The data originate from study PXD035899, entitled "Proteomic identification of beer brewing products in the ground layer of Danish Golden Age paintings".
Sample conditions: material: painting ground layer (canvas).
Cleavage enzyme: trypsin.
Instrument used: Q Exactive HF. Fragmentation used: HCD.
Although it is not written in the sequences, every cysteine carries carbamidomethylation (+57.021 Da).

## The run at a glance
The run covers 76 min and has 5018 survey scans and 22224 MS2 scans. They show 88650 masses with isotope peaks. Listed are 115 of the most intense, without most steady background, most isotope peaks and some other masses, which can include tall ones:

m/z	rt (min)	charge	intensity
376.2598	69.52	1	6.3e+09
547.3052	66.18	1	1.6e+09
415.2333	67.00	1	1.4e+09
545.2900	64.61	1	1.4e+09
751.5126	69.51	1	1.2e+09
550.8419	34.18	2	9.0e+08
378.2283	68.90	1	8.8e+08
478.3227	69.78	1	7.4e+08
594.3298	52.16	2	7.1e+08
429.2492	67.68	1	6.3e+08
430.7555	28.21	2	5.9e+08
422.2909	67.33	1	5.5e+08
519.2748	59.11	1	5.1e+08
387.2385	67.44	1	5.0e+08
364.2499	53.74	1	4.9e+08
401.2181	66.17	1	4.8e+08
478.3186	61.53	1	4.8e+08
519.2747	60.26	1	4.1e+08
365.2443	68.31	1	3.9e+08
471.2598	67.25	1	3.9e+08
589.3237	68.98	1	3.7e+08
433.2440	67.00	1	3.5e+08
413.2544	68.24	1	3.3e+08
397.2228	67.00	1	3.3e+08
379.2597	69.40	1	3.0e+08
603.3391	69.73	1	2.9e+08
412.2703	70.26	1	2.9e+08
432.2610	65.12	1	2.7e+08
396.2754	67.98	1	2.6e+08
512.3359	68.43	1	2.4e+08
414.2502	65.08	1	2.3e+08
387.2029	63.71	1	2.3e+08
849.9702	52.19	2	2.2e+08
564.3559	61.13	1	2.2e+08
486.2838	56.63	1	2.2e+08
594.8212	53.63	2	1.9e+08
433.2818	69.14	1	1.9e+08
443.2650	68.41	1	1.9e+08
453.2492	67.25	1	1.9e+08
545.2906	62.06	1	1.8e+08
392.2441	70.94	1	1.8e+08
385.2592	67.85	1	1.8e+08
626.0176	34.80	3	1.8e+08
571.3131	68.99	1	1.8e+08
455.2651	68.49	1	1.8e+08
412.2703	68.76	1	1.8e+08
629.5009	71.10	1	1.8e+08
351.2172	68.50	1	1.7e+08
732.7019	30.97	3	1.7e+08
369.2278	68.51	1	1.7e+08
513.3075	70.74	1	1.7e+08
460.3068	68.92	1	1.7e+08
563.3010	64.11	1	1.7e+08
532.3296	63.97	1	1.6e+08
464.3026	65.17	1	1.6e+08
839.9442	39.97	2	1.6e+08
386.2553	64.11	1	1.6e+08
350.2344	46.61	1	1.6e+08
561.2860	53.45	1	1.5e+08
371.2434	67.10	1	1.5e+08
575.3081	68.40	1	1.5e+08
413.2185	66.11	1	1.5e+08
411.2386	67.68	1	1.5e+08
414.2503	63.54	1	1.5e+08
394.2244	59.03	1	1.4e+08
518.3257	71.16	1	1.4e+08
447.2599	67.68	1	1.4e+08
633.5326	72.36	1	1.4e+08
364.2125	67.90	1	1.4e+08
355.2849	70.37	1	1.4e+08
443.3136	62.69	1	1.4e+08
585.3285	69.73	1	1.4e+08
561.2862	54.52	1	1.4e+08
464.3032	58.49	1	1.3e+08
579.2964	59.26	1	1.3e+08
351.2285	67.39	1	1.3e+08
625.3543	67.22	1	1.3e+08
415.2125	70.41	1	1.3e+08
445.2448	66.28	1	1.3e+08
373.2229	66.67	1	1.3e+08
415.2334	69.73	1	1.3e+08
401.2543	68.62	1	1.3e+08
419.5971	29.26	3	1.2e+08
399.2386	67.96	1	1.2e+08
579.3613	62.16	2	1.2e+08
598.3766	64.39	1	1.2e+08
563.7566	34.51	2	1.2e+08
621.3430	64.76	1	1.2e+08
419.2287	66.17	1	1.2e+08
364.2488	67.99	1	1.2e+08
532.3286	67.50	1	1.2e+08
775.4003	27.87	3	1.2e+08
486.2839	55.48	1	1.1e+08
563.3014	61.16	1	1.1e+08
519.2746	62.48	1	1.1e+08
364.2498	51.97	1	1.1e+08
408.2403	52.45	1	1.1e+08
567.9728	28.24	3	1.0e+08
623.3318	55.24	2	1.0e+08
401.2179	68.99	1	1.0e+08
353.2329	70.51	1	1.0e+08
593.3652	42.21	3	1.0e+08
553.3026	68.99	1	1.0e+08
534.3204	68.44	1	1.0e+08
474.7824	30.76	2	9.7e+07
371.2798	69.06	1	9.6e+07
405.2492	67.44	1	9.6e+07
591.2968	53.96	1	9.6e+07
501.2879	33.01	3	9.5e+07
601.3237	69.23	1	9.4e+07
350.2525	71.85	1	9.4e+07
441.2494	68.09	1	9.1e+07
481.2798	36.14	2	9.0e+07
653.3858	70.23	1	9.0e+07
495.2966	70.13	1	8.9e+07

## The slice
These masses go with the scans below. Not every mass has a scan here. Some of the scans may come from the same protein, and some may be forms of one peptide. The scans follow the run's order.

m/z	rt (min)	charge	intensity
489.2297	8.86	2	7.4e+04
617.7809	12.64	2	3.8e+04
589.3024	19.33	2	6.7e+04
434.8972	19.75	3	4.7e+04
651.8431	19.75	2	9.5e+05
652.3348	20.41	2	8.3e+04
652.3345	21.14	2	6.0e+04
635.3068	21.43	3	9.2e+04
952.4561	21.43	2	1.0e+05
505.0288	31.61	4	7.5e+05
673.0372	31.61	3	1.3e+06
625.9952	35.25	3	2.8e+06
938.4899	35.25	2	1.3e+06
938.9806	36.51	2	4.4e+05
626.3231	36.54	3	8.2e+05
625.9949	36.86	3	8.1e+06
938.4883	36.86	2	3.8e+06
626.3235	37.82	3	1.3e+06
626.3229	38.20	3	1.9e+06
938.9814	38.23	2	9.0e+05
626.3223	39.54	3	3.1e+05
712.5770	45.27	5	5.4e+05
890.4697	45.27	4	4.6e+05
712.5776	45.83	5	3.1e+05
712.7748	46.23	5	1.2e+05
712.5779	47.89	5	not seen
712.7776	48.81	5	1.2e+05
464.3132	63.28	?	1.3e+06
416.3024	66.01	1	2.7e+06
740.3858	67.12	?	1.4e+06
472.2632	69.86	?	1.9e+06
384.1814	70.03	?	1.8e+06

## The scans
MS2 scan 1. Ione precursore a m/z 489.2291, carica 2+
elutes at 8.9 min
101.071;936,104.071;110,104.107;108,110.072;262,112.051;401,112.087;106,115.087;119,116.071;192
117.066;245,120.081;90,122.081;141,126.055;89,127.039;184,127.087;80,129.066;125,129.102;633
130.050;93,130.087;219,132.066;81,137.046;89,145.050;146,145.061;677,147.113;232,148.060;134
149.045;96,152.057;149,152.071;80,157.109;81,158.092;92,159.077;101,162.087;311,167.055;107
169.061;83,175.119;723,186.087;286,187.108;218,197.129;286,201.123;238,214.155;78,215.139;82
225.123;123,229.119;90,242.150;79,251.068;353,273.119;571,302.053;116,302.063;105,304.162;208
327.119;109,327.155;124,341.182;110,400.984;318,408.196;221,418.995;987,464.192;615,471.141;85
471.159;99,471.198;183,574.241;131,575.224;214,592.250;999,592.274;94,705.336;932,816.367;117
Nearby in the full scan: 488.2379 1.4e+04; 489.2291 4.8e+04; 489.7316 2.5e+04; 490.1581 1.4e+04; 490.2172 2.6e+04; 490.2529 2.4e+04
Marked peaks: 592.250 y4, 101.071 immonium Q, 705.336 y5, 175.119 y1, 145.061 b2, 464.192 y3, 273.119 b3, 117.066 a2, 408.196 y6-18^2+, 575.224 y4-17, 304.162 y2, 574.241 y4-18, 816.367 y6-17, 112.087 immonium R-17, 158.092 y1-17, 157.109 y1-18
Top candidate: SGQLQCER (prob. 99%)
Protein: HMW glutenin subunit (1Bx14, Q6UKZ5, Triticum aestivum)

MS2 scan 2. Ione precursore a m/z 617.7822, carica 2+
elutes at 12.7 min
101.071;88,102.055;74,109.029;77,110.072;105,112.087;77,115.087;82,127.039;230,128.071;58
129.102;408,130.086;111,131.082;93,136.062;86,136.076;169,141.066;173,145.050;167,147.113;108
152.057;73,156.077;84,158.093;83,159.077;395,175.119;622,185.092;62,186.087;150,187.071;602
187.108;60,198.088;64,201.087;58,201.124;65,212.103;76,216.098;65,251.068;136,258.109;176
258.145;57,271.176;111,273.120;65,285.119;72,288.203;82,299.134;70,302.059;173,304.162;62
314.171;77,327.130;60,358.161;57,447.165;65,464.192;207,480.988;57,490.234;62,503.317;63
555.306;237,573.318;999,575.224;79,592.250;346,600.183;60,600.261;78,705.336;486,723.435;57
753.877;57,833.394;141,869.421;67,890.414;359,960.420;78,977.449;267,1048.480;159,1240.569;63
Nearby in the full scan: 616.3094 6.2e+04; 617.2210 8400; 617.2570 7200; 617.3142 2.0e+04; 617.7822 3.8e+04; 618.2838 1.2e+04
Compared with scan 1, this peptide measures about 257.11 Da heavier. Recurring here: scan 1's y1, y2, y3, y4 and y5.
Marked peaks: 175.119 y1, 187.071 b2, 705.336 y5, 159.077 a2, 890.414 y7, 592.250 y4, 977.449 y8, 464.192 y3, 258.109 b3, 1048.480 y9, 186.087 internal GQ, 833.394 y6, 101.071 immonium Q, 158.093 y1-17, 575.224 y4-17, 960.420 y8-17, 112.087 immonium R-17, 102.055 immonium E, 447.165 y3-17, 273.120 internal SGQ, 216.098 internal ASG, 198.088 internal ASG-18, 304.162 y2, 327.130 b4-18, 201.087 internal EA
Top candidate: GEASGQLQCER (prob. 99%)
Protein: HMW glutenin subunit (1Bx14, Q6UKZ5, Triticum aestivum)

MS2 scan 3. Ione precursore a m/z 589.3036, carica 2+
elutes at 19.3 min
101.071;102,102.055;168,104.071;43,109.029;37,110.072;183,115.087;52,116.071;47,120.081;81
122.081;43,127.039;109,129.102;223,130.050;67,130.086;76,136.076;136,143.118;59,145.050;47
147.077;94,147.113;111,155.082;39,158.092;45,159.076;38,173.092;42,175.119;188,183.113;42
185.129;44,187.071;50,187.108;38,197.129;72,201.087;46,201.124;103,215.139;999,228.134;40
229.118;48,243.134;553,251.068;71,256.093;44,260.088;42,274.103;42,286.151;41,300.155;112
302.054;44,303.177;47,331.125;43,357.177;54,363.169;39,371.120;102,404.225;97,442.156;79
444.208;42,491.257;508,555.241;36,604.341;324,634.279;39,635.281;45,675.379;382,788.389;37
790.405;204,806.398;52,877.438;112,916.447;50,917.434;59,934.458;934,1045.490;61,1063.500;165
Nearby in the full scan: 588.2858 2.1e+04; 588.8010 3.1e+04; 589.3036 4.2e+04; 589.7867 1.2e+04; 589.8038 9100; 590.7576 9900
Marked peaks: 215.139 a2, 934.458 y9, 243.134 b2, 491.257 y4, 675.379 y6, 604.341 y5, 790.405 y7, 102.055 immonium E, 1063.500 y10, 300.155 b3, 877.438 y8, 201.124 internal LS, 101.071 immonium Q, 404.225 y3, 147.077 y1, 130.050 y1-17, 1045.490 y10-18, 917.434 y9-17, 187.071 internal EG, 916.447 y9-18, 303.177 y2, 185.129 internal AL, 256.093 internal EGS-18, 331.125 internal GSDA, 274.103 internal EGS, 260.088 internal GSD, 183.113 internal LS-18, 286.151 y2-17, 159.076 internal EG-28, 555.241 b6-18
Top candidate: LEGSDALSTRQ selected as M+1 (prob. 90%)

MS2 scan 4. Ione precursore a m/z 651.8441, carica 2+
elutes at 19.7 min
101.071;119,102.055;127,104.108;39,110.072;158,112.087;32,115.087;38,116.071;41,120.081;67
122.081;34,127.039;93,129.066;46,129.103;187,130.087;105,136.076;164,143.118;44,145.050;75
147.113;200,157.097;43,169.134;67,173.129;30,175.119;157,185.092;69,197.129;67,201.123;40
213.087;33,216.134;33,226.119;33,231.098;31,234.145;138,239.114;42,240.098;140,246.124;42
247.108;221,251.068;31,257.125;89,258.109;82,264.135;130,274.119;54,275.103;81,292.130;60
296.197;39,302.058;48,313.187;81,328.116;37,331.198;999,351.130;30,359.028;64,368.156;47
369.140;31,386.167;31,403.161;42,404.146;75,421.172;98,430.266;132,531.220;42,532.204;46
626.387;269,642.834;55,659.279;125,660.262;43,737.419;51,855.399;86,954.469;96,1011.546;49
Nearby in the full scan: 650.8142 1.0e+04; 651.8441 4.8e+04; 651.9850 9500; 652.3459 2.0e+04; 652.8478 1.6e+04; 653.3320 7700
Marked peaks: 331.198 y3, 626.387 y6, 147.113 y1, 129.103 y1-18, 136.076 immonium Y, 240.098 internal EQ-18, 234.145 y2, 430.266 y4, 264.135 a2, 102.055 immonium E, 659.279 b5-18, 101.071 a1, 130.087 y1-17, 421.172 b3, 954.469 b8-18, 257.125 internal QQ, 855.399 b7-18, 258.109 internal EQ, 313.187 y3-18, 275.103 b2-17, 404.146 b3-17, 185.092 internal PS, 197.129 internal PV, 169.134 internal PV-28, 292.130 b2, 642.834 precursor-18^2+, 274.119 b2-18, 737.419 y7-17, 1011.546 y9, 368.156 internal EQQ-18, 532.204 b4-17, 157.097 internal PS-28, 660.262 b5-17, 403.161 b3-18, 531.220 b4-18, 296.197 internal PVV, 226.119 internal QP, 216.134 y2-18, 386.167 internal EQQ
Top candidate: QYEQQPVVPSK (prob. 99%)
Protein: a variant or close relative of HMW glutenin subunit (1Bx14, Q6UKZ5, Triticum aestivum)

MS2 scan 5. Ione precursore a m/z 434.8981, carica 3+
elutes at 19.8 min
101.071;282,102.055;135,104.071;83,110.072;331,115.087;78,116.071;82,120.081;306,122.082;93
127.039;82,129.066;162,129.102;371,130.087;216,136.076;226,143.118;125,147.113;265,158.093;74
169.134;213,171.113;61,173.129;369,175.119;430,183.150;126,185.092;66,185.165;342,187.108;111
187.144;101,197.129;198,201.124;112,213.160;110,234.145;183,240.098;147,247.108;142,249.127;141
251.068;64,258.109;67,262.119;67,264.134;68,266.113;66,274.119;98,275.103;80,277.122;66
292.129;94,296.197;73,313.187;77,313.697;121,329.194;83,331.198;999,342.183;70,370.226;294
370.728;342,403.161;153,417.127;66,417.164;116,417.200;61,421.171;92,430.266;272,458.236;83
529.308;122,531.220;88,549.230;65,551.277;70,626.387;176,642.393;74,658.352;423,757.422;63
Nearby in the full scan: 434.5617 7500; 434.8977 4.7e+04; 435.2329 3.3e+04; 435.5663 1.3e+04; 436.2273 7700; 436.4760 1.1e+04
Same neutral mass as scan 4, at another charge and at about the same time. Recurring here: scan 4's b2, b3, y1, y2, y3, y4 and y6.
Marked peaks: 331.198 y3, 129.102 y1-18, 101.071 a1, 430.266 y4, 147.113 y1, 136.076 immonium Y, 130.087 y1-17, 234.145 y2, 626.387 y6, 403.161 b3-18, 102.055 immonium E, 313.697 y6^2+, 274.119 b2-18, 292.129 b2, 421.171 b3, 531.220 b4-18, 275.103 b2-17, 313.187 y3-18, 296.197 internal PVV, 264.134 a2, 549.230 b4
Top candidate: QYEQQPVVPSK (prob. 99%)
Protein: a variant or close relative of HMW glutenin subunit (1Bx14, Q6UKZ5, Triticum aestivum)

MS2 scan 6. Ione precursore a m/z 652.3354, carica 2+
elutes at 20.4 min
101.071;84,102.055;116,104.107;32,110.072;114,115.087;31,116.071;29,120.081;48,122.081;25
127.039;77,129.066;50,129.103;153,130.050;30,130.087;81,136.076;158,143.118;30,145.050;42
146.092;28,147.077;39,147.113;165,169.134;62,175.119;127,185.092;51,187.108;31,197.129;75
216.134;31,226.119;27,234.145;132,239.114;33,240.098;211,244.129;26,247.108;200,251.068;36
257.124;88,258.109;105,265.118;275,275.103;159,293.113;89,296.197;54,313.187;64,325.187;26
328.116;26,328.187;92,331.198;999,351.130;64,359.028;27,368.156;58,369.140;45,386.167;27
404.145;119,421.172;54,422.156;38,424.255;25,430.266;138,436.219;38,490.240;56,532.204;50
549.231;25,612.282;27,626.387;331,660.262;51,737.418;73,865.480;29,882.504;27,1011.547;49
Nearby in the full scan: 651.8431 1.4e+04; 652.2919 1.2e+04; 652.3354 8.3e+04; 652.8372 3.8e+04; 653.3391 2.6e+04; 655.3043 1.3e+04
Compared with scan 4, this peptide measures about 0.98 Da heavier. Shared peaks include scan 4's y1, y2, y3, y4, y6 and y9. Shifted by that mass: that scan's b2 to 293.113, b3 to 422.156.
Marked peaks: 331.198 y3, 626.387 y6, 265.118 a2, 240.098 internal EQ-18, 147.113 y1, 275.103 b2-18, 136.076 immonium Y, 129.103 y1-18, 430.266 y4, 234.145 y2, 404.145 b3-18, 102.055 a1, 258.109 internal EQ, 293.113 b2, 257.124 internal QQ, 101.071 immonium Q, 130.087 y1-17, 197.129 internal PV, 737.418 y7-17, 313.187 y3-18, 169.134 internal PV-28, 368.156 internal EQQ-18, 421.172 internal YEQ, 296.197 internal PVV, 660.262 b5-18, 185.092 internal PS, 532.204 b4-18, 1011.547 y9, 422.156 b3, 216.134 y2-18, 865.480 y8-17, 226.119 internal QP, 882.504 y8, 386.167 internal EQQ, 325.187 internal QPV, 424.255 internal QPVV, 549.231 internal YEQQ
Top candidate: Q[Deamidated]YEQQPVVPSK (prob. 98%)
Protein: a variant or close relative of HMW glutenin subunit (1Bx14, Q6UKZ5, Triticum aestivum)

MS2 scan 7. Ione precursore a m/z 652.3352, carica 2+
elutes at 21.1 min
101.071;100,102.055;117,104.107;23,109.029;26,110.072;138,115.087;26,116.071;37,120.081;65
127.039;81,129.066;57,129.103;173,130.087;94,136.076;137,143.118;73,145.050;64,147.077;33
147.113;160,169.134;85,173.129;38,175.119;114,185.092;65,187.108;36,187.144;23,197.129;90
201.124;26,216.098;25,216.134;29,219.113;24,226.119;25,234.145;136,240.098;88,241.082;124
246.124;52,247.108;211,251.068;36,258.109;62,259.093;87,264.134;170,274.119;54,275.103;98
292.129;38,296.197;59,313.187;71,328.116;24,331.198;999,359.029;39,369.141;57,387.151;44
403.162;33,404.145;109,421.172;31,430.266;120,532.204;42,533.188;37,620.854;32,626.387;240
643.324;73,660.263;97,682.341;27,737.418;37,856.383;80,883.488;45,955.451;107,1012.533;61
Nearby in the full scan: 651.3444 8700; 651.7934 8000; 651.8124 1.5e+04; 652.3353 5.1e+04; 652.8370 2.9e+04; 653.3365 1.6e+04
Same precursor as scan 6. A modification may sit on another residue here, which would move the fragments between the two sites. The peaks in common include scan 6's y1, y2, y3, y4 and y6.
Marked peaks: 331.198 y3, 626.387 y6, 129.103 y1-18, 264.134 a2, 147.113 y1, 136.076 immonium Y, 234.145 y2, 241.082 internal EQ[Deamidated]-18, 430.266 y4, 102.055 immonium E, 404.145 b3-17, 955.451 b8-18, 101.071 a1, 275.103 b2-17, 660.263 b5-18, 130.087 y1-17, 197.129 internal PV, 259.093 internal EQ[Deamidated], 169.134 internal PV-28, 856.383 b7-18, 643.324 precursor-18^2+, 313.187 y3-18, 185.092 internal PS, 258.109 internal Q[Deamidated]Q, 1012.533 y9, 296.197 internal PVV, 369.141 internal EQ[Deamidated]Q-18, 274.119 b2-18, 883.488 y8, 387.151 internal EQ[Deamidated]Q, 532.204 b4-18, 292.129 b2, 737.418 y7-17, 533.188 b4-17, 403.162 b3-18, 421.172 b3, 216.134 y2-18, 226.119 internal QP
Top candidate: QYEQ[Deamidated]QPVVPSK (prob. 90%); alternatively QYEQQ[Deamidated]PVVPSK (prob. 5%)
Protein: a variant or close relative of HMW glutenin subunit (1Bx14, Q6UKZ5, Triticum aestivum)

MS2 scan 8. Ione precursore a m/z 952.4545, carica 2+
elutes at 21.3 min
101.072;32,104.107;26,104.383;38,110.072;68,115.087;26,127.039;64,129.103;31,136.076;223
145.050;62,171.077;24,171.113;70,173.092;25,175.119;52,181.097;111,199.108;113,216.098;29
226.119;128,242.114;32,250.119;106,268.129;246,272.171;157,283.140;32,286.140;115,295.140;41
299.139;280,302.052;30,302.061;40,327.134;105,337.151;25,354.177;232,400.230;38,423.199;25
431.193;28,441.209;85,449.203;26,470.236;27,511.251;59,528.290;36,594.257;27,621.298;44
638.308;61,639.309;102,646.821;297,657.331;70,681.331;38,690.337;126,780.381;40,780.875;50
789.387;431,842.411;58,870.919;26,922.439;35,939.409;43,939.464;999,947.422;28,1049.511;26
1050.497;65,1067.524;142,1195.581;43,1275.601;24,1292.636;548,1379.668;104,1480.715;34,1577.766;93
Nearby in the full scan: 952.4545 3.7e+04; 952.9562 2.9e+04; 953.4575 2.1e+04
Marked peaks: 939.464 y8, 1292.636 y11, 789.387 y14^2+, 646.821 y11^2+, 299.139 a2, 268.129 internal PTS-18, 354.177 internal PQQ, 136.076 immonium Y, 272.171 y2, 1067.524 y9, 226.119 internal PQ, 690.337 y12^2+, 286.140 internal PTS, 199.108 internal PT, 181.097 internal PT-18, 327.134 b2, 1379.668 y12, 639.309 internal PTSPQQ, 1577.766 y14, 441.209 internal SPQQ, 171.113 internal PT-28, 657.331 y5, 1050.497 y9-17, 638.308 y11-17^2+, 511.251 internal PTSPQ, 842.411 y7, 175.119 y1, 780.875 y14-17^2+, 1195.581 y10, 780.381 y14-18^2+, 681.331 y12-18^2+, 400.230 y3, 528.290 y4, 922.439 y8-17, 1480.715 y13, 283.140 internal QPG, 101.072 immonium Q, 947.422 b8-18, 470.236 y8^2+, 594.257 b5-18, 1049.511 y9-18, 449.203 internal YPTS, 870.919 y15^2+, 1275.601 y11-17
Top candidate: YYPTSPQQPGQEQQPR (prob. 99%)
Protein: a variant or close relative of HMW glutenin subunit (1Bx14, Q6UKZ5, Triticum aestivum)

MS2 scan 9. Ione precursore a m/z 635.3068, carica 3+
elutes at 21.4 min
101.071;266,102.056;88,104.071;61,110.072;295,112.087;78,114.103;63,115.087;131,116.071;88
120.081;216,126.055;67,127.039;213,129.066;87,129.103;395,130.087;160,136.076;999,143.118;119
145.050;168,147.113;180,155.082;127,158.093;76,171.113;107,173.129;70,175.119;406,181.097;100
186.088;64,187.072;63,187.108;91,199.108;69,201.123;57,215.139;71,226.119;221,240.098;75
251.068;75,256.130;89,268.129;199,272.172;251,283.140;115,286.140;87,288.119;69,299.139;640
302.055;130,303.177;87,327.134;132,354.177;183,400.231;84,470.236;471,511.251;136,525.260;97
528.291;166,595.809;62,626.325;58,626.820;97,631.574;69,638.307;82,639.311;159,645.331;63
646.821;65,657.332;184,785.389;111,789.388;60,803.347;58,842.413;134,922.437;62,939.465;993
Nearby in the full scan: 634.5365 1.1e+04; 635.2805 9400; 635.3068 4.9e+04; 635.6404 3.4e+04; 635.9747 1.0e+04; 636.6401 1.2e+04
The same neutral mass as scan 8, at another charge and at about the same time. Shared peaks include scan 8's y3, y4, y5, y7, y8, y8^2+, y11^2+ and y14^2+.
Marked peaks: 136.076 immonium Y, 939.465 y8, 299.139 a2, 470.236 y8^2+, 175.119 y1, 101.071 immonium Q, 272.172 y2, 226.119 internal PQ, 268.129 internal PTS-18, 657.332 y5, 354.177 internal PQQ, 528.291 y4, 639.311 internal PTSPQQ, 511.251 internal PTSPQ, 842.413 y7, 327.134 b2, 155.082 internal PG, 283.140 internal QPG, 785.389 y6, 171.113 internal PT-28, 181.097 internal PT-18, 525.260 y9-18^2+, 102.056 immonium E, 286.140 internal PTS, 400.231 y3, 638.307 y11-17^2+, 112.087 immonium R-17, 158.093 y1-17, 199.108 internal PT, 646.821 y11^2+, 186.088 internal GQ, 922.437 y8-17, 789.388 y14^2+
Top candidate: YYPTSPQQPGQEQQPR (prob. 99%)
Protein: a variant or close relative of HMW glutenin subunit (1Bx14, Q6UKZ5, Triticum aestivum)

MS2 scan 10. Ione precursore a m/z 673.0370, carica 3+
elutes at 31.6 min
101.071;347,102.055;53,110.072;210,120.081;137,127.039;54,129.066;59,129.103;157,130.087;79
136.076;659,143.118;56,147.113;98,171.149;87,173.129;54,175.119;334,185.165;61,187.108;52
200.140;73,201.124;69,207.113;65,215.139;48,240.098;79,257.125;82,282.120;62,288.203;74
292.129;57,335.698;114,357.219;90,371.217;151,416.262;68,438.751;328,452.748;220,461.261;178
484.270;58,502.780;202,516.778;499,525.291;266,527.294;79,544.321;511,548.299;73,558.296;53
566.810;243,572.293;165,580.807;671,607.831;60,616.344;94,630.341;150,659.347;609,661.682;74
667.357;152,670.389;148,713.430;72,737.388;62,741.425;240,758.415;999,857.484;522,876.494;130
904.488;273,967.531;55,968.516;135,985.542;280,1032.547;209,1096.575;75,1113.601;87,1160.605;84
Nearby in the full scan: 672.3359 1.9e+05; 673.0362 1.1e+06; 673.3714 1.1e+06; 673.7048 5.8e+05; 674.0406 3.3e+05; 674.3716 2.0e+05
Marked peaks: 758.415 y6, 580.807 b9^2+, 136.076 immonium Y, 659.347 y5, 857.484 y7, 544.321 y4, 516.778 b8^2+, 101.071 immonium Q, 175.119 y1, 985.542 y8, 904.488 b7, 741.425 b6, 452.748 b7^2+, 1032.547 b8, 572.293 b9-17^2+, 667.357 precursor-17^3+, 371.217 b6^2+, 630.341 b10^2+, 670.389 b5, 968.516 y8-17, 876.494 a7, 335.698 b5^2+, 1113.601 y9, 1160.605 b9, 257.125 internal QQ, 527.294 y4-17, 1096.575 y9-17, 288.203 y2, 548.299 y9-18^2+, 713.430 a6, 416.262 y3, 737.388 b12^2+, 484.270 y8-18^2+, 292.129 internal YQ, 967.531 y8-18, 102.055 immonium E
Top candidate: K[Methyl]RELEAYQQVVDQQLR (prob. 60%); alternatively KRE[Methyl]LEAYQQVVDQQLR (prob. 10%); alternatively KRELE[Methyl]AYQQVVDQQLR (prob. 10%); alternatively KR[Methyl]ELEAYQQVVDQQLR (prob. 5%)
Protein: HMW glutenin subunit (1Bx14, Q6UKZ5, Triticum aestivum)

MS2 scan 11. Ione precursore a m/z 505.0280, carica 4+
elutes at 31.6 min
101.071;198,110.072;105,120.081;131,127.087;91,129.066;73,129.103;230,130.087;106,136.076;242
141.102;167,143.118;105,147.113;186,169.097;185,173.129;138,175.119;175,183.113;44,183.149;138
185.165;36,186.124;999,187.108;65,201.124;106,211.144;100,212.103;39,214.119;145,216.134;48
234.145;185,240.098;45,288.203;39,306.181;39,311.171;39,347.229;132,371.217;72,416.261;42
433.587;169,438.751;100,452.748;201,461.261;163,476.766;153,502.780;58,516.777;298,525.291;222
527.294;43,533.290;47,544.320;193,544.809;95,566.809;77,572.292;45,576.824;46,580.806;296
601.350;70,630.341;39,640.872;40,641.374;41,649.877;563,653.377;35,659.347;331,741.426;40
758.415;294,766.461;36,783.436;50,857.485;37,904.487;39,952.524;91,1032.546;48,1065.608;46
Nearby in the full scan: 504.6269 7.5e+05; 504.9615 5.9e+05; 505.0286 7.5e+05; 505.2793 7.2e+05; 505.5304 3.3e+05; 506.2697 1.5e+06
Marked peaks: 659.347 y5, 516.777 b8^2+, 580.806 b9^2+, 758.415 y6, 136.076 immonium Y, 452.748 b7^2+, 101.071 immonium Q, 544.320 y4, 175.119 y1, 371.217 b6^2+, 1032.546 b8, 572.292 b9-17^2+, 527.294 y4-17, 416.261 y3, 741.426 b6, 630.341 b10^2+, 904.487 b7, 288.203 y2, 857.485 y7
Top candidate: K[Methyl]RELEAYQQVVDQQLR (prob. 75%); alternatively KRE[Methyl]LEAYQQVVDQQLR (prob. 5%); alternatively KRELE[Methyl]AYQQVVDQQLR (prob. 5%)
Protein: HMW glutenin subunit (1Bx14, Q6UKZ5, Triticum aestivum)

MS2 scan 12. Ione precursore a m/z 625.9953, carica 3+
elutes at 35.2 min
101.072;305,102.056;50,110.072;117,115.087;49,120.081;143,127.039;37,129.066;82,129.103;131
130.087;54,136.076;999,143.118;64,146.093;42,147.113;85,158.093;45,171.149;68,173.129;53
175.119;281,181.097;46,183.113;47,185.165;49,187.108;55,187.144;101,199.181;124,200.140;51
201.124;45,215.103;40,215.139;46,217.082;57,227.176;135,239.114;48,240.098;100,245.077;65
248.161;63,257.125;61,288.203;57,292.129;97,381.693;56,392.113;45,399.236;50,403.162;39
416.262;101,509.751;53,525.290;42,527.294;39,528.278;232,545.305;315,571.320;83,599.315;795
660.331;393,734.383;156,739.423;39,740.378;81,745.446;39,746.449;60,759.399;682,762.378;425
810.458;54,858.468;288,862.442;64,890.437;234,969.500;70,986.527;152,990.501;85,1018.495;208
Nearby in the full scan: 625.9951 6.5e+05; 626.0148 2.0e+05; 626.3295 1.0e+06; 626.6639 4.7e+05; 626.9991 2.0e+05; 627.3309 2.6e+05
Marked peaks: 136.076 immonium Y, 599.315 b5, 759.399 y6, 762.378 b6, 660.331 y5, 545.305 y4, 101.072 immonium Q, 858.468 y7, 175.119 y1, 890.437 b7, 528.278 b4, 1018.495 b8, 734.383 a6, 986.527 y8, 416.262 y3, 292.129 internal YQ, 990.501 a8, 571.320 a5, 969.500 y8-17, 245.077 internal DQ[Deamidated], 862.442 a7, 257.125 internal QQ, 288.203 y2, 217.082 internal DQ[Deamidated]-28, 381.693 b6^2+, 187.108 internal VD-28, 509.751 b8^2+, 102.056 immonium E, 399.236 b3, 158.093 y1-17, 215.103 internal VD, 527.294 y4-18
Top candidate: RELEAYQQVVDQ[Deamidated]QLR (prob. 95%)
Protein: HMW glutenin subunit (1Bx14, Q6UKZ5, Triticum aestivum)

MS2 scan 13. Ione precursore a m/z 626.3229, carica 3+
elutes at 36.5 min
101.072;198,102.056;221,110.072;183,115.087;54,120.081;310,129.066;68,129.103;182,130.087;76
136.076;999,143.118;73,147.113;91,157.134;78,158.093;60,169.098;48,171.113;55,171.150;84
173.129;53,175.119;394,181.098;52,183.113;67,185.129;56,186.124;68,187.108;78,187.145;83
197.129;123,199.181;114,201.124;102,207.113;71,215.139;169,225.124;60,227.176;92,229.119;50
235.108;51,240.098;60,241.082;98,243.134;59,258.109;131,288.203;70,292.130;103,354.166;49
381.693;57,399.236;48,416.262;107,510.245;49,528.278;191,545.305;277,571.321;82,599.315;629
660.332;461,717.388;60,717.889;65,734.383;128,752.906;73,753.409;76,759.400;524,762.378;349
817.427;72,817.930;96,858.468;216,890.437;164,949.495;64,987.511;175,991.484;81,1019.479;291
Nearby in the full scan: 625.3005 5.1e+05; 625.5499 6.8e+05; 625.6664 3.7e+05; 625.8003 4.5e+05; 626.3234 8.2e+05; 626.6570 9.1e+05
Compared with scan 12, this peptide measures about 0.98 Da heavier. Recurring here: that scan's b7, y1, y2, y3, y4, y5, y6 and y7. Shifted by that mass, divided by the ion's charge: scan 12's b8 to 1019.479, b8^2+ to 510.245, y8 to 987.511.
Marked peaks: 136.076 immonium Y, 599.315 b5, 759.400 y6, 660.332 y5, 175.119 y1, 762.378 b6, 1019.479 b8, 545.305 y4, 102.056 immonium E, 858.468 y7, 101.072 immonium Q, 528.278 b4, 987.511 y8, 215.139 internal EL-28, 890.437 b7, 258.109 internal QQ[Deamidated], 734.383 a6, 416.262 y3, 292.130 internal YQ, 201.124 internal Q[Deamidated]V-28, 571.321 a5, 991.484 a8, 207.113 internal AY-28, 288.203 y2, 158.093 y1-17, 225.124 internal EL-18, 243.134 internal EL, 381.693 b6^2+, 235.108 internal AY, 229.119 internal Q[Deamidated]V, 510.245 b8^2+, 399.236 b3
Top candidate: RELEAYQQ[Deamidated]VVDQ[Deamidated]QLR (prob. 90%); alternatively RELEAYQQ[Deamidated]VVDQQ[Deamidated]LR (prob. 5%)
Protein: HMW glutenin subunit (1Bx14, Q6UKZ5, Triticum aestivum)

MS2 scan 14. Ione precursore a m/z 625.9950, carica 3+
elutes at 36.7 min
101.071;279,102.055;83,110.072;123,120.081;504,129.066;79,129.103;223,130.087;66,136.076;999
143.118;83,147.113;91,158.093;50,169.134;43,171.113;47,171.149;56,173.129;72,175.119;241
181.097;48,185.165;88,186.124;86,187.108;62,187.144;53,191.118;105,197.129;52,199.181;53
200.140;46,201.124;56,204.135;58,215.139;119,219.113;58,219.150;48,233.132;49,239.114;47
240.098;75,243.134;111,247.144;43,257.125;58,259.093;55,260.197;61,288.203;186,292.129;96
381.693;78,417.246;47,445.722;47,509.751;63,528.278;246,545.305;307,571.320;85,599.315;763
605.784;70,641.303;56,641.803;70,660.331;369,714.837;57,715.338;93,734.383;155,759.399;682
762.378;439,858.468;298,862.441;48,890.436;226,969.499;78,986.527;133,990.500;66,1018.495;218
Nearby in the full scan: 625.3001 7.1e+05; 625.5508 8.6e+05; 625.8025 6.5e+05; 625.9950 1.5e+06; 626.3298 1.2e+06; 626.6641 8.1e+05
The same precursor as scan 12, but 2 min later. A modification may sit on another residue here, which would move the fragments between the two sites. Recurring here: scan 12's b8^2+, y1, y2, y4, y5, y6, y7 and y8.
Marked peaks: 136.076 immonium Y, 599.315 b5, 759.399 y6, 762.378 b6, 660.331 y5, 545.305 y4, 858.468 y7, 101.071 immonium Q, 528.278 b4, 175.119 y1, 890.436 b7, 1018.495 b8, 288.203 y2, 734.383 a6, 986.527 y8, 215.139 internal EL-28, 243.134 internal EL, 191.118 b3-18^2+, 292.129 internal YQ, 571.320 a5, 102.055 immonium E, 381.693 b6^2+, 969.499 y8-17, 990.500 a8, 509.751 b8^2+, 257.125 internal QQ, 158.093 y1-17, 862.441 a7, 445.722 b7^2+, 417.246 y3
Top candidate: RELEAYQQVVDQQ[Deamidated]LR (prob. 95%); alternatively RELEAYQQVVDQ[Deamidated]QLR (prob. 5%)
Protein: HMW glutenin subunit (1Bx14, Q6UKZ5, Triticum aestivum)

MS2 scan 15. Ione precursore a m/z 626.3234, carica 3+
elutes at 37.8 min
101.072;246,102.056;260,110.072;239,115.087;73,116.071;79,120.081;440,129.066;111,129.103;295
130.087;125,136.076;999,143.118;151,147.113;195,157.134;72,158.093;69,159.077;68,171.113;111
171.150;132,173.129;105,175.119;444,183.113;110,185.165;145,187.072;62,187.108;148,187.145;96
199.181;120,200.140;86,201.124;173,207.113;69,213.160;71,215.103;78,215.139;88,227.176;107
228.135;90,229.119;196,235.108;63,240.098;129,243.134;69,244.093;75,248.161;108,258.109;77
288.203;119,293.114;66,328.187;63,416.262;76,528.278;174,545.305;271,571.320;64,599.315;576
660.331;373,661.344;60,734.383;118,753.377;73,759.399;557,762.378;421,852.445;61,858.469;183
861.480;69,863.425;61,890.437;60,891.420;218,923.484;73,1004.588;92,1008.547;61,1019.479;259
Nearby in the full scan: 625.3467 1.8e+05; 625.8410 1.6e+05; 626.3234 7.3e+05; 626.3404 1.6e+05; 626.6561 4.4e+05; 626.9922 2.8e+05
The same precursor as scan 13. A modification may sit on another residue here, which would move the fragments between the two sites. Recurring here: that scan's b8, y1, y2, y3, y4, y5, y6 and y7.
Marked peaks: 136.076 immonium Y, 599.315 b5, 759.399 y6, 175.119 y1, 762.378 b6, 660.331 y5, 545.305 y4, 102.056 immonium E, 1019.479 b8, 101.072 immonium Q, 891.420 b7, 858.469 y7, 528.278 b4, 187.108 internal VD-28, 288.203 y2, 734.383 a6, 228.135 internal QV, 215.139 internal EL-28, 200.140 internal QV-28, 215.103 internal VD, 258.109 internal Q[Deamidated]Q, 416.262 y3, 158.093 y1-17, 243.134 internal EL, 207.113 internal AY-28, 293.114 internal YQ[Deamidated], 571.320 a5, 235.108 internal AY, 863.425 a7
Top candidate: RELEAYQ[Deamidated]QVVDQ[Deamidated]QLR (prob. 65%); alternatively RELEAYQQ[Deamidated]VVDQ[Deamidated]QLR (prob. 25%)
Protein: HMW glutenin subunit (1Bx14, Q6UKZ5, Triticum aestivum)

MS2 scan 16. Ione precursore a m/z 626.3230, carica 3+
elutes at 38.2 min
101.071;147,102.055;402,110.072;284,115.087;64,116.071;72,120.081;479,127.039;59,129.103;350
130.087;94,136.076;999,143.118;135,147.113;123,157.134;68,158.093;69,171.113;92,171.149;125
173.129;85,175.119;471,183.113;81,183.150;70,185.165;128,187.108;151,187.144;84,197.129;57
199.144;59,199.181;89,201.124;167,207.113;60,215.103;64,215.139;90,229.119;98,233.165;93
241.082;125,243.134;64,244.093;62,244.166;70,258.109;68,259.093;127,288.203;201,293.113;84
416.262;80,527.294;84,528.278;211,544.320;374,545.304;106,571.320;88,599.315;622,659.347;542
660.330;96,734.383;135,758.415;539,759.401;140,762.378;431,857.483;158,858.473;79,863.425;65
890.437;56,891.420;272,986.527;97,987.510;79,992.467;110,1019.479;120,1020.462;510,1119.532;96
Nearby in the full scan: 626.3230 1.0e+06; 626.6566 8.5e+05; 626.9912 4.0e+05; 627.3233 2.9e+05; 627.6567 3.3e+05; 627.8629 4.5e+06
The same precursor as scan 13, but 2 min later. A modification may sit on another residue here, which would move the fragments between the two sites. The peaks in common include that scan's b4, b5, b6, y1, y2 and y3.
Marked peaks: 136.076 immonium Y, 599.315 b5, 659.347 y5, 758.415 y6, 1020.462 b8, 175.119 y1, 762.378 b6, 102.055 immonium E, 544.320 y4, 891.420 b7, 528.278 b4, 288.203 y2, 201.124 internal Q[Deamidated]V-28, 857.483 y7, 187.108 internal VD-28, 101.071 immonium Q, 734.383 a6, 259.093 internal Q[Deamidated]Q[Deamidated], 171.149 internal VV-28, 992.467 a8, 229.119 internal Q[Deamidated]V, 986.527 y8, 1119.532 b9, 215.139 internal EL-28, 571.320 a5, 527.294 y4-17, 293.113 internal YQ[Deamidated], 416.262 y3, 158.093 y1-17, 863.425 a7, 215.103 internal VD, 243.134 internal EL, 244.093 internal DQ, 199.144 internal VV
Top candidate: RELEAYQ[Deamidated]Q[Deamidated]VVDQQLR (prob. 99%)
Protein: HMW glutenin subunit (1Bx14, Q6UKZ5, Triticum aestivum)

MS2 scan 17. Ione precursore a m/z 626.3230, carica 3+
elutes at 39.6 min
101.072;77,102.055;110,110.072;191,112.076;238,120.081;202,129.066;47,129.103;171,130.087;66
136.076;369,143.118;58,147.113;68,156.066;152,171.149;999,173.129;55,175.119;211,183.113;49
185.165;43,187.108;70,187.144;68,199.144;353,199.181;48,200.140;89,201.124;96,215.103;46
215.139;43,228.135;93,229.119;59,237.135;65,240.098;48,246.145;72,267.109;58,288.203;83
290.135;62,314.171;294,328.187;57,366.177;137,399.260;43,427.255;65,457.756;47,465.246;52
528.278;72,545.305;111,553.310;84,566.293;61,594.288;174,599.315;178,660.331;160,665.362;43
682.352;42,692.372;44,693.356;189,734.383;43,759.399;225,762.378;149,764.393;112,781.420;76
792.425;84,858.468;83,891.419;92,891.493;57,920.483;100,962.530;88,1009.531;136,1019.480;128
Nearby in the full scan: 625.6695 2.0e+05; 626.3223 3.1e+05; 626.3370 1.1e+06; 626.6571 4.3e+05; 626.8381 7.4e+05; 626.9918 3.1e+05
Marked peaks: 136.076 immonium Y, 314.171 internal LEA, 759.399 y6, 175.119 y1, 599.315 b5, 660.331 y5, 762.378 b6, 1019.480 b8, 545.305 y4, 102.055 immonium E, 891.419 b7, 858.468 y7, 288.203 y2, 101.072 immonium Q, 528.278 b4, 734.383 a6
Top candidate: RELEAYQ[Deamidated]QVVDQ[Deamidated]QLR (prob. 50%); alternatively RELEAYQ[Deamidated]QVVDQQ[Deamidated]LR (prob. 45%)
Protein: HMW glutenin subunit (1Bx14, Q6UKZ5, Triticum aestivum)

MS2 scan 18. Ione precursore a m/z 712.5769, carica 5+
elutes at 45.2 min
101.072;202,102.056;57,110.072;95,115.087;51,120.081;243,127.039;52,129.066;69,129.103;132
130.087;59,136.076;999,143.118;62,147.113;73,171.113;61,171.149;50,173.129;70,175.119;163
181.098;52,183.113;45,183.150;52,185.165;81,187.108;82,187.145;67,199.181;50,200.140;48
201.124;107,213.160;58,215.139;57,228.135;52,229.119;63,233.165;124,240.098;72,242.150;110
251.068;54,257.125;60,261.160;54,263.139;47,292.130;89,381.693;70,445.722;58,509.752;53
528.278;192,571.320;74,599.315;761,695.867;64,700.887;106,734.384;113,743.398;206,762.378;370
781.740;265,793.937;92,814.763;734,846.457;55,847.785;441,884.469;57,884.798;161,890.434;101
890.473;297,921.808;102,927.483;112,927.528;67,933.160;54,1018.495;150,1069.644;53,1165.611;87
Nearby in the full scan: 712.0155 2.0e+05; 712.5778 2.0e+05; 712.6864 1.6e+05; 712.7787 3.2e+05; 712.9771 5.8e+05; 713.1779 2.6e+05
Marked peaks: 136.076 immonium Y, 599.315 b5, 814.763 y22^3+, 847.785 y23^3+, 762.378 b6, 890.473 y24^3+, 781.740 y21^3+, 743.398 y20^3+, 101.072 immonium Q, 528.278 b4, 175.119 y1, 1018.495 b8, 734.384 a6, 242.150 internal QL, 201.124 internal TV, 700.887 y13^2+, 890.434 b7, 793.937 y15^2+, 292.130 internal YQ, 187.108 internal VS, 571.320 a5, 381.693 b6^2+, 173.129 internal TV-28, 187.145 internal IT-28, 927.528 y9, 257.125 internal QQ, 445.722 b7^2+, 102.056 immonium E, 215.139 internal IT, 933.160 y25^3+, 509.752 b8^2+, 228.135 internal QV, 200.140 internal QV-28, 183.113 internal TV-18
Top candidate: RELEAYQQVVDQ[Deamidated]QLRDVSPGYRPITVSPGTR (prob. 35%); alternatively RELEAYQQVVDQQ[Deamidated]LRDVSPGYRPITVSPGTR (prob. 30%); alternatively RELEAYQQVVDQQLRDVSPGYRPITVSPGTR selected as M+1 (prob. 20%)
Protein: HMW glutenin subunit (1Bx14, Q6UKZ5, Triticum aestivum)

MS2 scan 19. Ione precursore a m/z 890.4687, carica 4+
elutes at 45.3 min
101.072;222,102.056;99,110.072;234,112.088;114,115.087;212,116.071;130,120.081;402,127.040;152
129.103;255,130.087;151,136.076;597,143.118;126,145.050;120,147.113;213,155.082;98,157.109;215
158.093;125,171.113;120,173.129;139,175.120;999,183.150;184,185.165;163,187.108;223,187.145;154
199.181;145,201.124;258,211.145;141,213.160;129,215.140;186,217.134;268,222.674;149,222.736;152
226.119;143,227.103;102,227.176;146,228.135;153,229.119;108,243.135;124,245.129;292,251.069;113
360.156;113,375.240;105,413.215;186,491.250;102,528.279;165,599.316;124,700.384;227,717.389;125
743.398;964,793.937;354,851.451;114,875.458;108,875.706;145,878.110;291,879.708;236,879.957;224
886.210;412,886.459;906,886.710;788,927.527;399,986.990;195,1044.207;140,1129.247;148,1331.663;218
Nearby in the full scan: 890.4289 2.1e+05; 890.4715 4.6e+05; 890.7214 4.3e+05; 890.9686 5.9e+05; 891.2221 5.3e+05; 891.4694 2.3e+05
Marked peaks: 175.120 y1, 743.398 y20^3+, 886.459 precursor-17^4+ isotope, 886.710 precursor-17^4+ 2nd isotope, 136.076 immonium Y, 886.210 precursor-17^4+, 927.527 y9, 793.937 y15^2+, 878.110 b22^3+, 101.072 immonium Q, 1331.663 b11, 157.109 y1-18, 986.990 b16^2+, 413.215 y4-17, 528.279 b4, 717.389 y7, 158.093 y1-17, 599.316 b5, 851.451 y16^2+, 112.088 immonium R-17, 102.056 immonium E
Top candidate: RELEAYQQVVDQQ[Deamidated]LRDVSPGYRPITVSPGTR (prob. 45%); alternatively RELEAYQQVVDQ[Deamidated]QLRDVSPGYRPITVSPGTR (prob. 40%)
Protein: HMW glutenin subunit (1Bx14, Q6UKZ5, Triticum aestivum), if the peptide is right

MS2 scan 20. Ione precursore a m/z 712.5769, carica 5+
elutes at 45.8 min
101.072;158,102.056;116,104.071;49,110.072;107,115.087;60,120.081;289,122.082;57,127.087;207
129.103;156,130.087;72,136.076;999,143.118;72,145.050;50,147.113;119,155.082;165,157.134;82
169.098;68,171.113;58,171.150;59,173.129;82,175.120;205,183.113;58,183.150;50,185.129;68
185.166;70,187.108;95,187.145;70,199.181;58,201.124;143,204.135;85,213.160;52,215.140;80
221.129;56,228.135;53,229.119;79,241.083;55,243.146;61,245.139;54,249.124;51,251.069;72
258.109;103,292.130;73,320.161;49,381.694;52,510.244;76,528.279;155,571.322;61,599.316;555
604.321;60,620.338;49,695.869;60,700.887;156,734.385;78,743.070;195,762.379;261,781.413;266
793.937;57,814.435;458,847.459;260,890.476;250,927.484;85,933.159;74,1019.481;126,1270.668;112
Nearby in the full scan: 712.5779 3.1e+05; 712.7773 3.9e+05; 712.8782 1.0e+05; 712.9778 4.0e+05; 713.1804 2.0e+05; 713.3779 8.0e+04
Compared with scan 16, this peptide measures about 1681.90 Da heavier. Shared peaks include scan 16's b4, b5, b6 and y1.
Marked peaks: 136.076 immonium Y, 599.316 b5, 814.435 y22^3+, 781.413 y21^3+, 762.379 b6, 847.459 y23^3+, 890.476 y24^3+, 127.087 internal PG-28, 175.120 y1, 743.070 y20^3+, 155.082 internal PG, 101.072 immonium Q, 700.887 y13^2+, 528.279 b4, 201.124 internal TV, 1019.481 b8, 102.056 immonium E, 258.109 internal QQ[Deamidated], 187.108 internal VS, 173.129 internal TV-28, 215.140 internal IT, 229.119 internal Q[Deamidated]V, 734.385 a6, 510.244 b8^2+, 933.159 y25^3+, 292.130 internal YQ, 187.145 internal IT-28, 169.098 internal VS-18, 571.322 a5, 183.113 internal TV-18, 793.937 y15^2+, 381.694 b6^2+
Top candidate: RELEAYQQ[Deamidated]VVDQQLRDVSPGYRPITVSPGTR (prob. 55%); alternatively RELEAYQ[Deamidated]QVVDQQLRDVSPGYRPITVSPGTR (prob. 35%)
Protein: HMW glutenin subunit (1Bx14, Q6UKZ5, Triticum aestivum)

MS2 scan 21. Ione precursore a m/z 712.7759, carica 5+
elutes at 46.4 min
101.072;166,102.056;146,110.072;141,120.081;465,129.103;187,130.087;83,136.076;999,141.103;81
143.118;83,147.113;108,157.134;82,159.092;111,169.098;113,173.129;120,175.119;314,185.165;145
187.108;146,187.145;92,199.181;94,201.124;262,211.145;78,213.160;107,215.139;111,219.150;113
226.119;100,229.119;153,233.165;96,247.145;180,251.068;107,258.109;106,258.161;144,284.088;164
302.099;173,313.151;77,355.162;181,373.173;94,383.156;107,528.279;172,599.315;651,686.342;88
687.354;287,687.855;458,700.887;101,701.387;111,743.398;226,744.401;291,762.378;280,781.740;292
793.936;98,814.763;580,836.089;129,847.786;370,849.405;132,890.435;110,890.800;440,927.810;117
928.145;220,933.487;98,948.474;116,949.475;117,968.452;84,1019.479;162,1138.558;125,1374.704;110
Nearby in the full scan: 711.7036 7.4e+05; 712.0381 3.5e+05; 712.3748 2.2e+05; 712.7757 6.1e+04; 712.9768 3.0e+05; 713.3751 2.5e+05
Marked peaks: 136.076 immonium Y, 599.315 b5, 175.119 y1, 744.401 y14^2+, 762.378 b6, 528.279 b4, 101.072 immonium Q, 1019.479 b8, 102.056 immonium E, 701.387 y13^2+ isotope, 890.435 b7, 700.887 y13^2+, 793.936 y15^2+
Top candidate: RELEAYQQ[Deamidated]VVDQQLRDVSPGYRPITVSPGTR selected as M+1 (prob. 80%)
Protein: HMW glutenin subunit (1Bx14, Q6UKZ5, Triticum aestivum), if the peptide is right

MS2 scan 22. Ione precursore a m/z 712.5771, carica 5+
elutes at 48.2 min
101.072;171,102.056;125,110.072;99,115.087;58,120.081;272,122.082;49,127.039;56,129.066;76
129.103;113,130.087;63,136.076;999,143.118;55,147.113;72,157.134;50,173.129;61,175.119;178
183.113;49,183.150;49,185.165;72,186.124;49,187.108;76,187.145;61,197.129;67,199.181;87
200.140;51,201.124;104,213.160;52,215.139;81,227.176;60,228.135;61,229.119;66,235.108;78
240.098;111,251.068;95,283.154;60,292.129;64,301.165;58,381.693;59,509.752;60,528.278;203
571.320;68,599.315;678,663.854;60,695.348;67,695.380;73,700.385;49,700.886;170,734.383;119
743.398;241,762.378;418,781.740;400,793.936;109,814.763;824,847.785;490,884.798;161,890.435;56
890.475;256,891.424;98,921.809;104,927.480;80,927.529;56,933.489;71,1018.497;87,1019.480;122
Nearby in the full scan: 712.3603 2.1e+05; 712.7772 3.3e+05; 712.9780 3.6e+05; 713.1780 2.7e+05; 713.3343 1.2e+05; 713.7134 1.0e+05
Marked peaks: 136.076 immonium Y, 814.763 y22^3+, 599.315 b5, 847.785 y23^3+, 762.378 b6, 781.740 y21^3+, 890.475 y24^3+, 743.398 y20^3+, 528.278 b4, 175.119 y1, 101.072 immonium Q, 700.886 y13^2+, 102.056 immonium E, 734.383 a6, 793.936 y15^2+, 201.124 internal TV, 1018.497 b8, 215.139 internal IT, 235.108 internal AY, 187.108 internal VS, 571.320 a5, 197.129 internal IT-18, 292.129 internal YQ, 173.129 internal TV-28, 187.145 internal IT-28, 228.135 internal QV, 509.752 b8^2+, 381.693 b6^2+, 890.435 b7, 927.529 y9, 200.140 internal QV-28, 700.385 y19^3+, 183.113 internal TV-18
Top candidate: RELEAYQQVVDQ[Deamidated]QLRDVSPGYRPITVSPGTR (prob. 25%); alternatively RELEAYQQVVDQQ[Deamidated]LRDVSPGYRPITVSPGTR (prob. 20%); alternatively RELEAYQQVVDQQLRDVSPGYRPITVSPGTR selected as M+1 (prob. 20%); alternatively RELEAYQ[Deamidated]QVVDQQLRDVSPGYRPITVSPGTR (prob. 10%)
Protein: HMW glutenin subunit (1Bx14, Q6UKZ5, Triticum aestivum), if the peptide is right

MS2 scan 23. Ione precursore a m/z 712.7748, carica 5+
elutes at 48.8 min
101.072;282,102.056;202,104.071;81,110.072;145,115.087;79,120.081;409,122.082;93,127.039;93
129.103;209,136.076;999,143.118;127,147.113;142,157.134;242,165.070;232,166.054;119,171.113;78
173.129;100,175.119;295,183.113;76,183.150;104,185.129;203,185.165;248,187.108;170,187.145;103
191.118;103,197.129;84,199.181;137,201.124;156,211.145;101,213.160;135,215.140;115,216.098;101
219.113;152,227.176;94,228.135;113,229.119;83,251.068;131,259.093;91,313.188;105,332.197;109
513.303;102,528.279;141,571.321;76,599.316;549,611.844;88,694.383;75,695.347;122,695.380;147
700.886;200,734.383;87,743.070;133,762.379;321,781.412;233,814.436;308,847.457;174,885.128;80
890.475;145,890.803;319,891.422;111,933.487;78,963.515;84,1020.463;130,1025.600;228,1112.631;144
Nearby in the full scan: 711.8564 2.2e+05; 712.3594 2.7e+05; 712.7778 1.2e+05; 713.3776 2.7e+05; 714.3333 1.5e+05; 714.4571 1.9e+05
Against scan 16, the neutral mass is about 1682.89 Da heavier. Shared peaks include scan 16's b4, b5, b6, b7, b8 and y1.
Marked peaks: 136.076 immonium Y, 599.316 b5, 762.379 b6, 890.803 y24^3+ isotope, 814.436 y22^3+, 175.119 y1, 101.072 immonium Q, 781.412 y21^3+, 102.056 immonium E, 700.886 y13^2+, 847.457 y23^3+, 890.475 y24^3+, 528.279 b4, 743.070 y20^3+, 1020.463 b8, 891.422 b7, 191.118 b3-18^2+, 734.383 a6, 933.487 y25^3+, 571.321 a5
Top candidate: RELEAYQ[Deamidated]Q[Deamidated]VVDQQLRDVSPGYRPITVSPGTR (prob. 50%)
Protein: HMW glutenin subunit (1Bx14, Q6UKZ5, Triticum aestivum), if the peptide is right

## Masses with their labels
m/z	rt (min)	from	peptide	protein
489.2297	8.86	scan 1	SGQLQCER	1Bx14
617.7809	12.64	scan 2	GEASGQLQCER	1Bx14
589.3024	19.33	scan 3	LEGSDALSTRQ selected as M+1	-
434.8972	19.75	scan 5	QYEQQPVVPSK	a variant or close relative of 1Bx14
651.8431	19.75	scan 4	QYEQQPVVPSK	a variant or close relative of 1Bx14
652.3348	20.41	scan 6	Q[Deamidated]YEQQPVVPSK	a variant or close relative of 1Bx14
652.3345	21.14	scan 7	QYEQ[Deamidated]QPVVPSK (site uncertain)	a variant or close relative of 1Bx14
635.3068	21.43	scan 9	YYPTSPQQPGQEQQPR	a variant or close relative of 1Bx14
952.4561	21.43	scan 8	YYPTSPQQPGQEQQPR	a variant or close relative of 1Bx14
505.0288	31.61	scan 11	K[Methyl]RELEAYQQVVDQQLR (site uncertain)	1Bx14
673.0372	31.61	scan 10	K[Methyl]RELEAYQQVVDQQLR (site uncertain)	1Bx14
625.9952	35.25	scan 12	RELEAYQQVVDQ[Deamidated]QLR	1Bx14
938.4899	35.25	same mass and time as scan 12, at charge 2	RELEAYQQVVDQ[Deamidated]QLR	1Bx14
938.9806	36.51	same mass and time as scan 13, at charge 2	RELEAYQQ[Deamidated]VVDQ[Deamidated]QLR (site uncertain)	1Bx14
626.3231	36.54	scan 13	RELEAYQQ[Deamidated]VVDQ[Deamidated]QLR (site uncertain)	1Bx14
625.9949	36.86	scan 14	RELEAYQQVVDQQ[Deamidated]LR (site uncertain)	1Bx14
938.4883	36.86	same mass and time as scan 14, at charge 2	RELEAYQQVVDQQ[Deamidated]LR (site uncertain)	1Bx14
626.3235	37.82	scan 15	RELEAYQ[Deamidated]QVVDQ[Deamidated]QLR (site uncertain)	1Bx14
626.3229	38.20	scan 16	RELEAYQ[Deamidated]Q[Deamidated]VVDQQLR	1Bx14
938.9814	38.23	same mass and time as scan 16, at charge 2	RELEAYQ[Deamidated]Q[Deamidated]VVDQQLR	1Bx14
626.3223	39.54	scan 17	RELEAYQ[Deamidated]QVVDQ[Deamidated]QLR (site uncertain)	1Bx14
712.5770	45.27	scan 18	RELEAYQQVVDQ[Deamidated]QLRDVSPGYRPITVSPGTR (modification uncertain)	1Bx14
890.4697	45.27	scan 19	RELEAYQQVVDQQ[Deamidated]LRDVSPGYRPITVSPGTR (only a guess)	1Bx14, if the peptide is right
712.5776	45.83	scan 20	RELEAYQQ[Deamidated]VVDQQLRDVSPGYRPITVSPGTR (site uncertain)	1Bx14
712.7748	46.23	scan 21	RELEAYQQ[Deamidated]VVDQQLRDVSPGYRPITVSPGTR selected as M+1 (uncertain)	1Bx14, if the peptide is right
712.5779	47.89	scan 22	RELEAYQQVVDQ[Deamidated]QLRDVSPGYRPITVSPGTR (only a guess)	1Bx14, if the peptide is right
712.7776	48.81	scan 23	RELEAYQ[Deamidated]Q[Deamidated]VVDQQLRDVSPGYRPITVSPGTR (uncertain)	1Bx14, if the peptide is right
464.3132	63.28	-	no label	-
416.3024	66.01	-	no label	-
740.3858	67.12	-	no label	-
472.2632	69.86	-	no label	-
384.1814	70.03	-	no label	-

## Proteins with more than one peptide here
- Scans 1, 2, 4, 5, 6, 7, 8, 9, 10, 11, 12, 13, 14, 15, 16, 17, 18 and 20: 7 peptides of HMW glutenin subunit (1Bx14, Q6UKZ5, Triticum aestivum) or of its close relatives. Scans 19, 21, 22 and 23 may belong here too.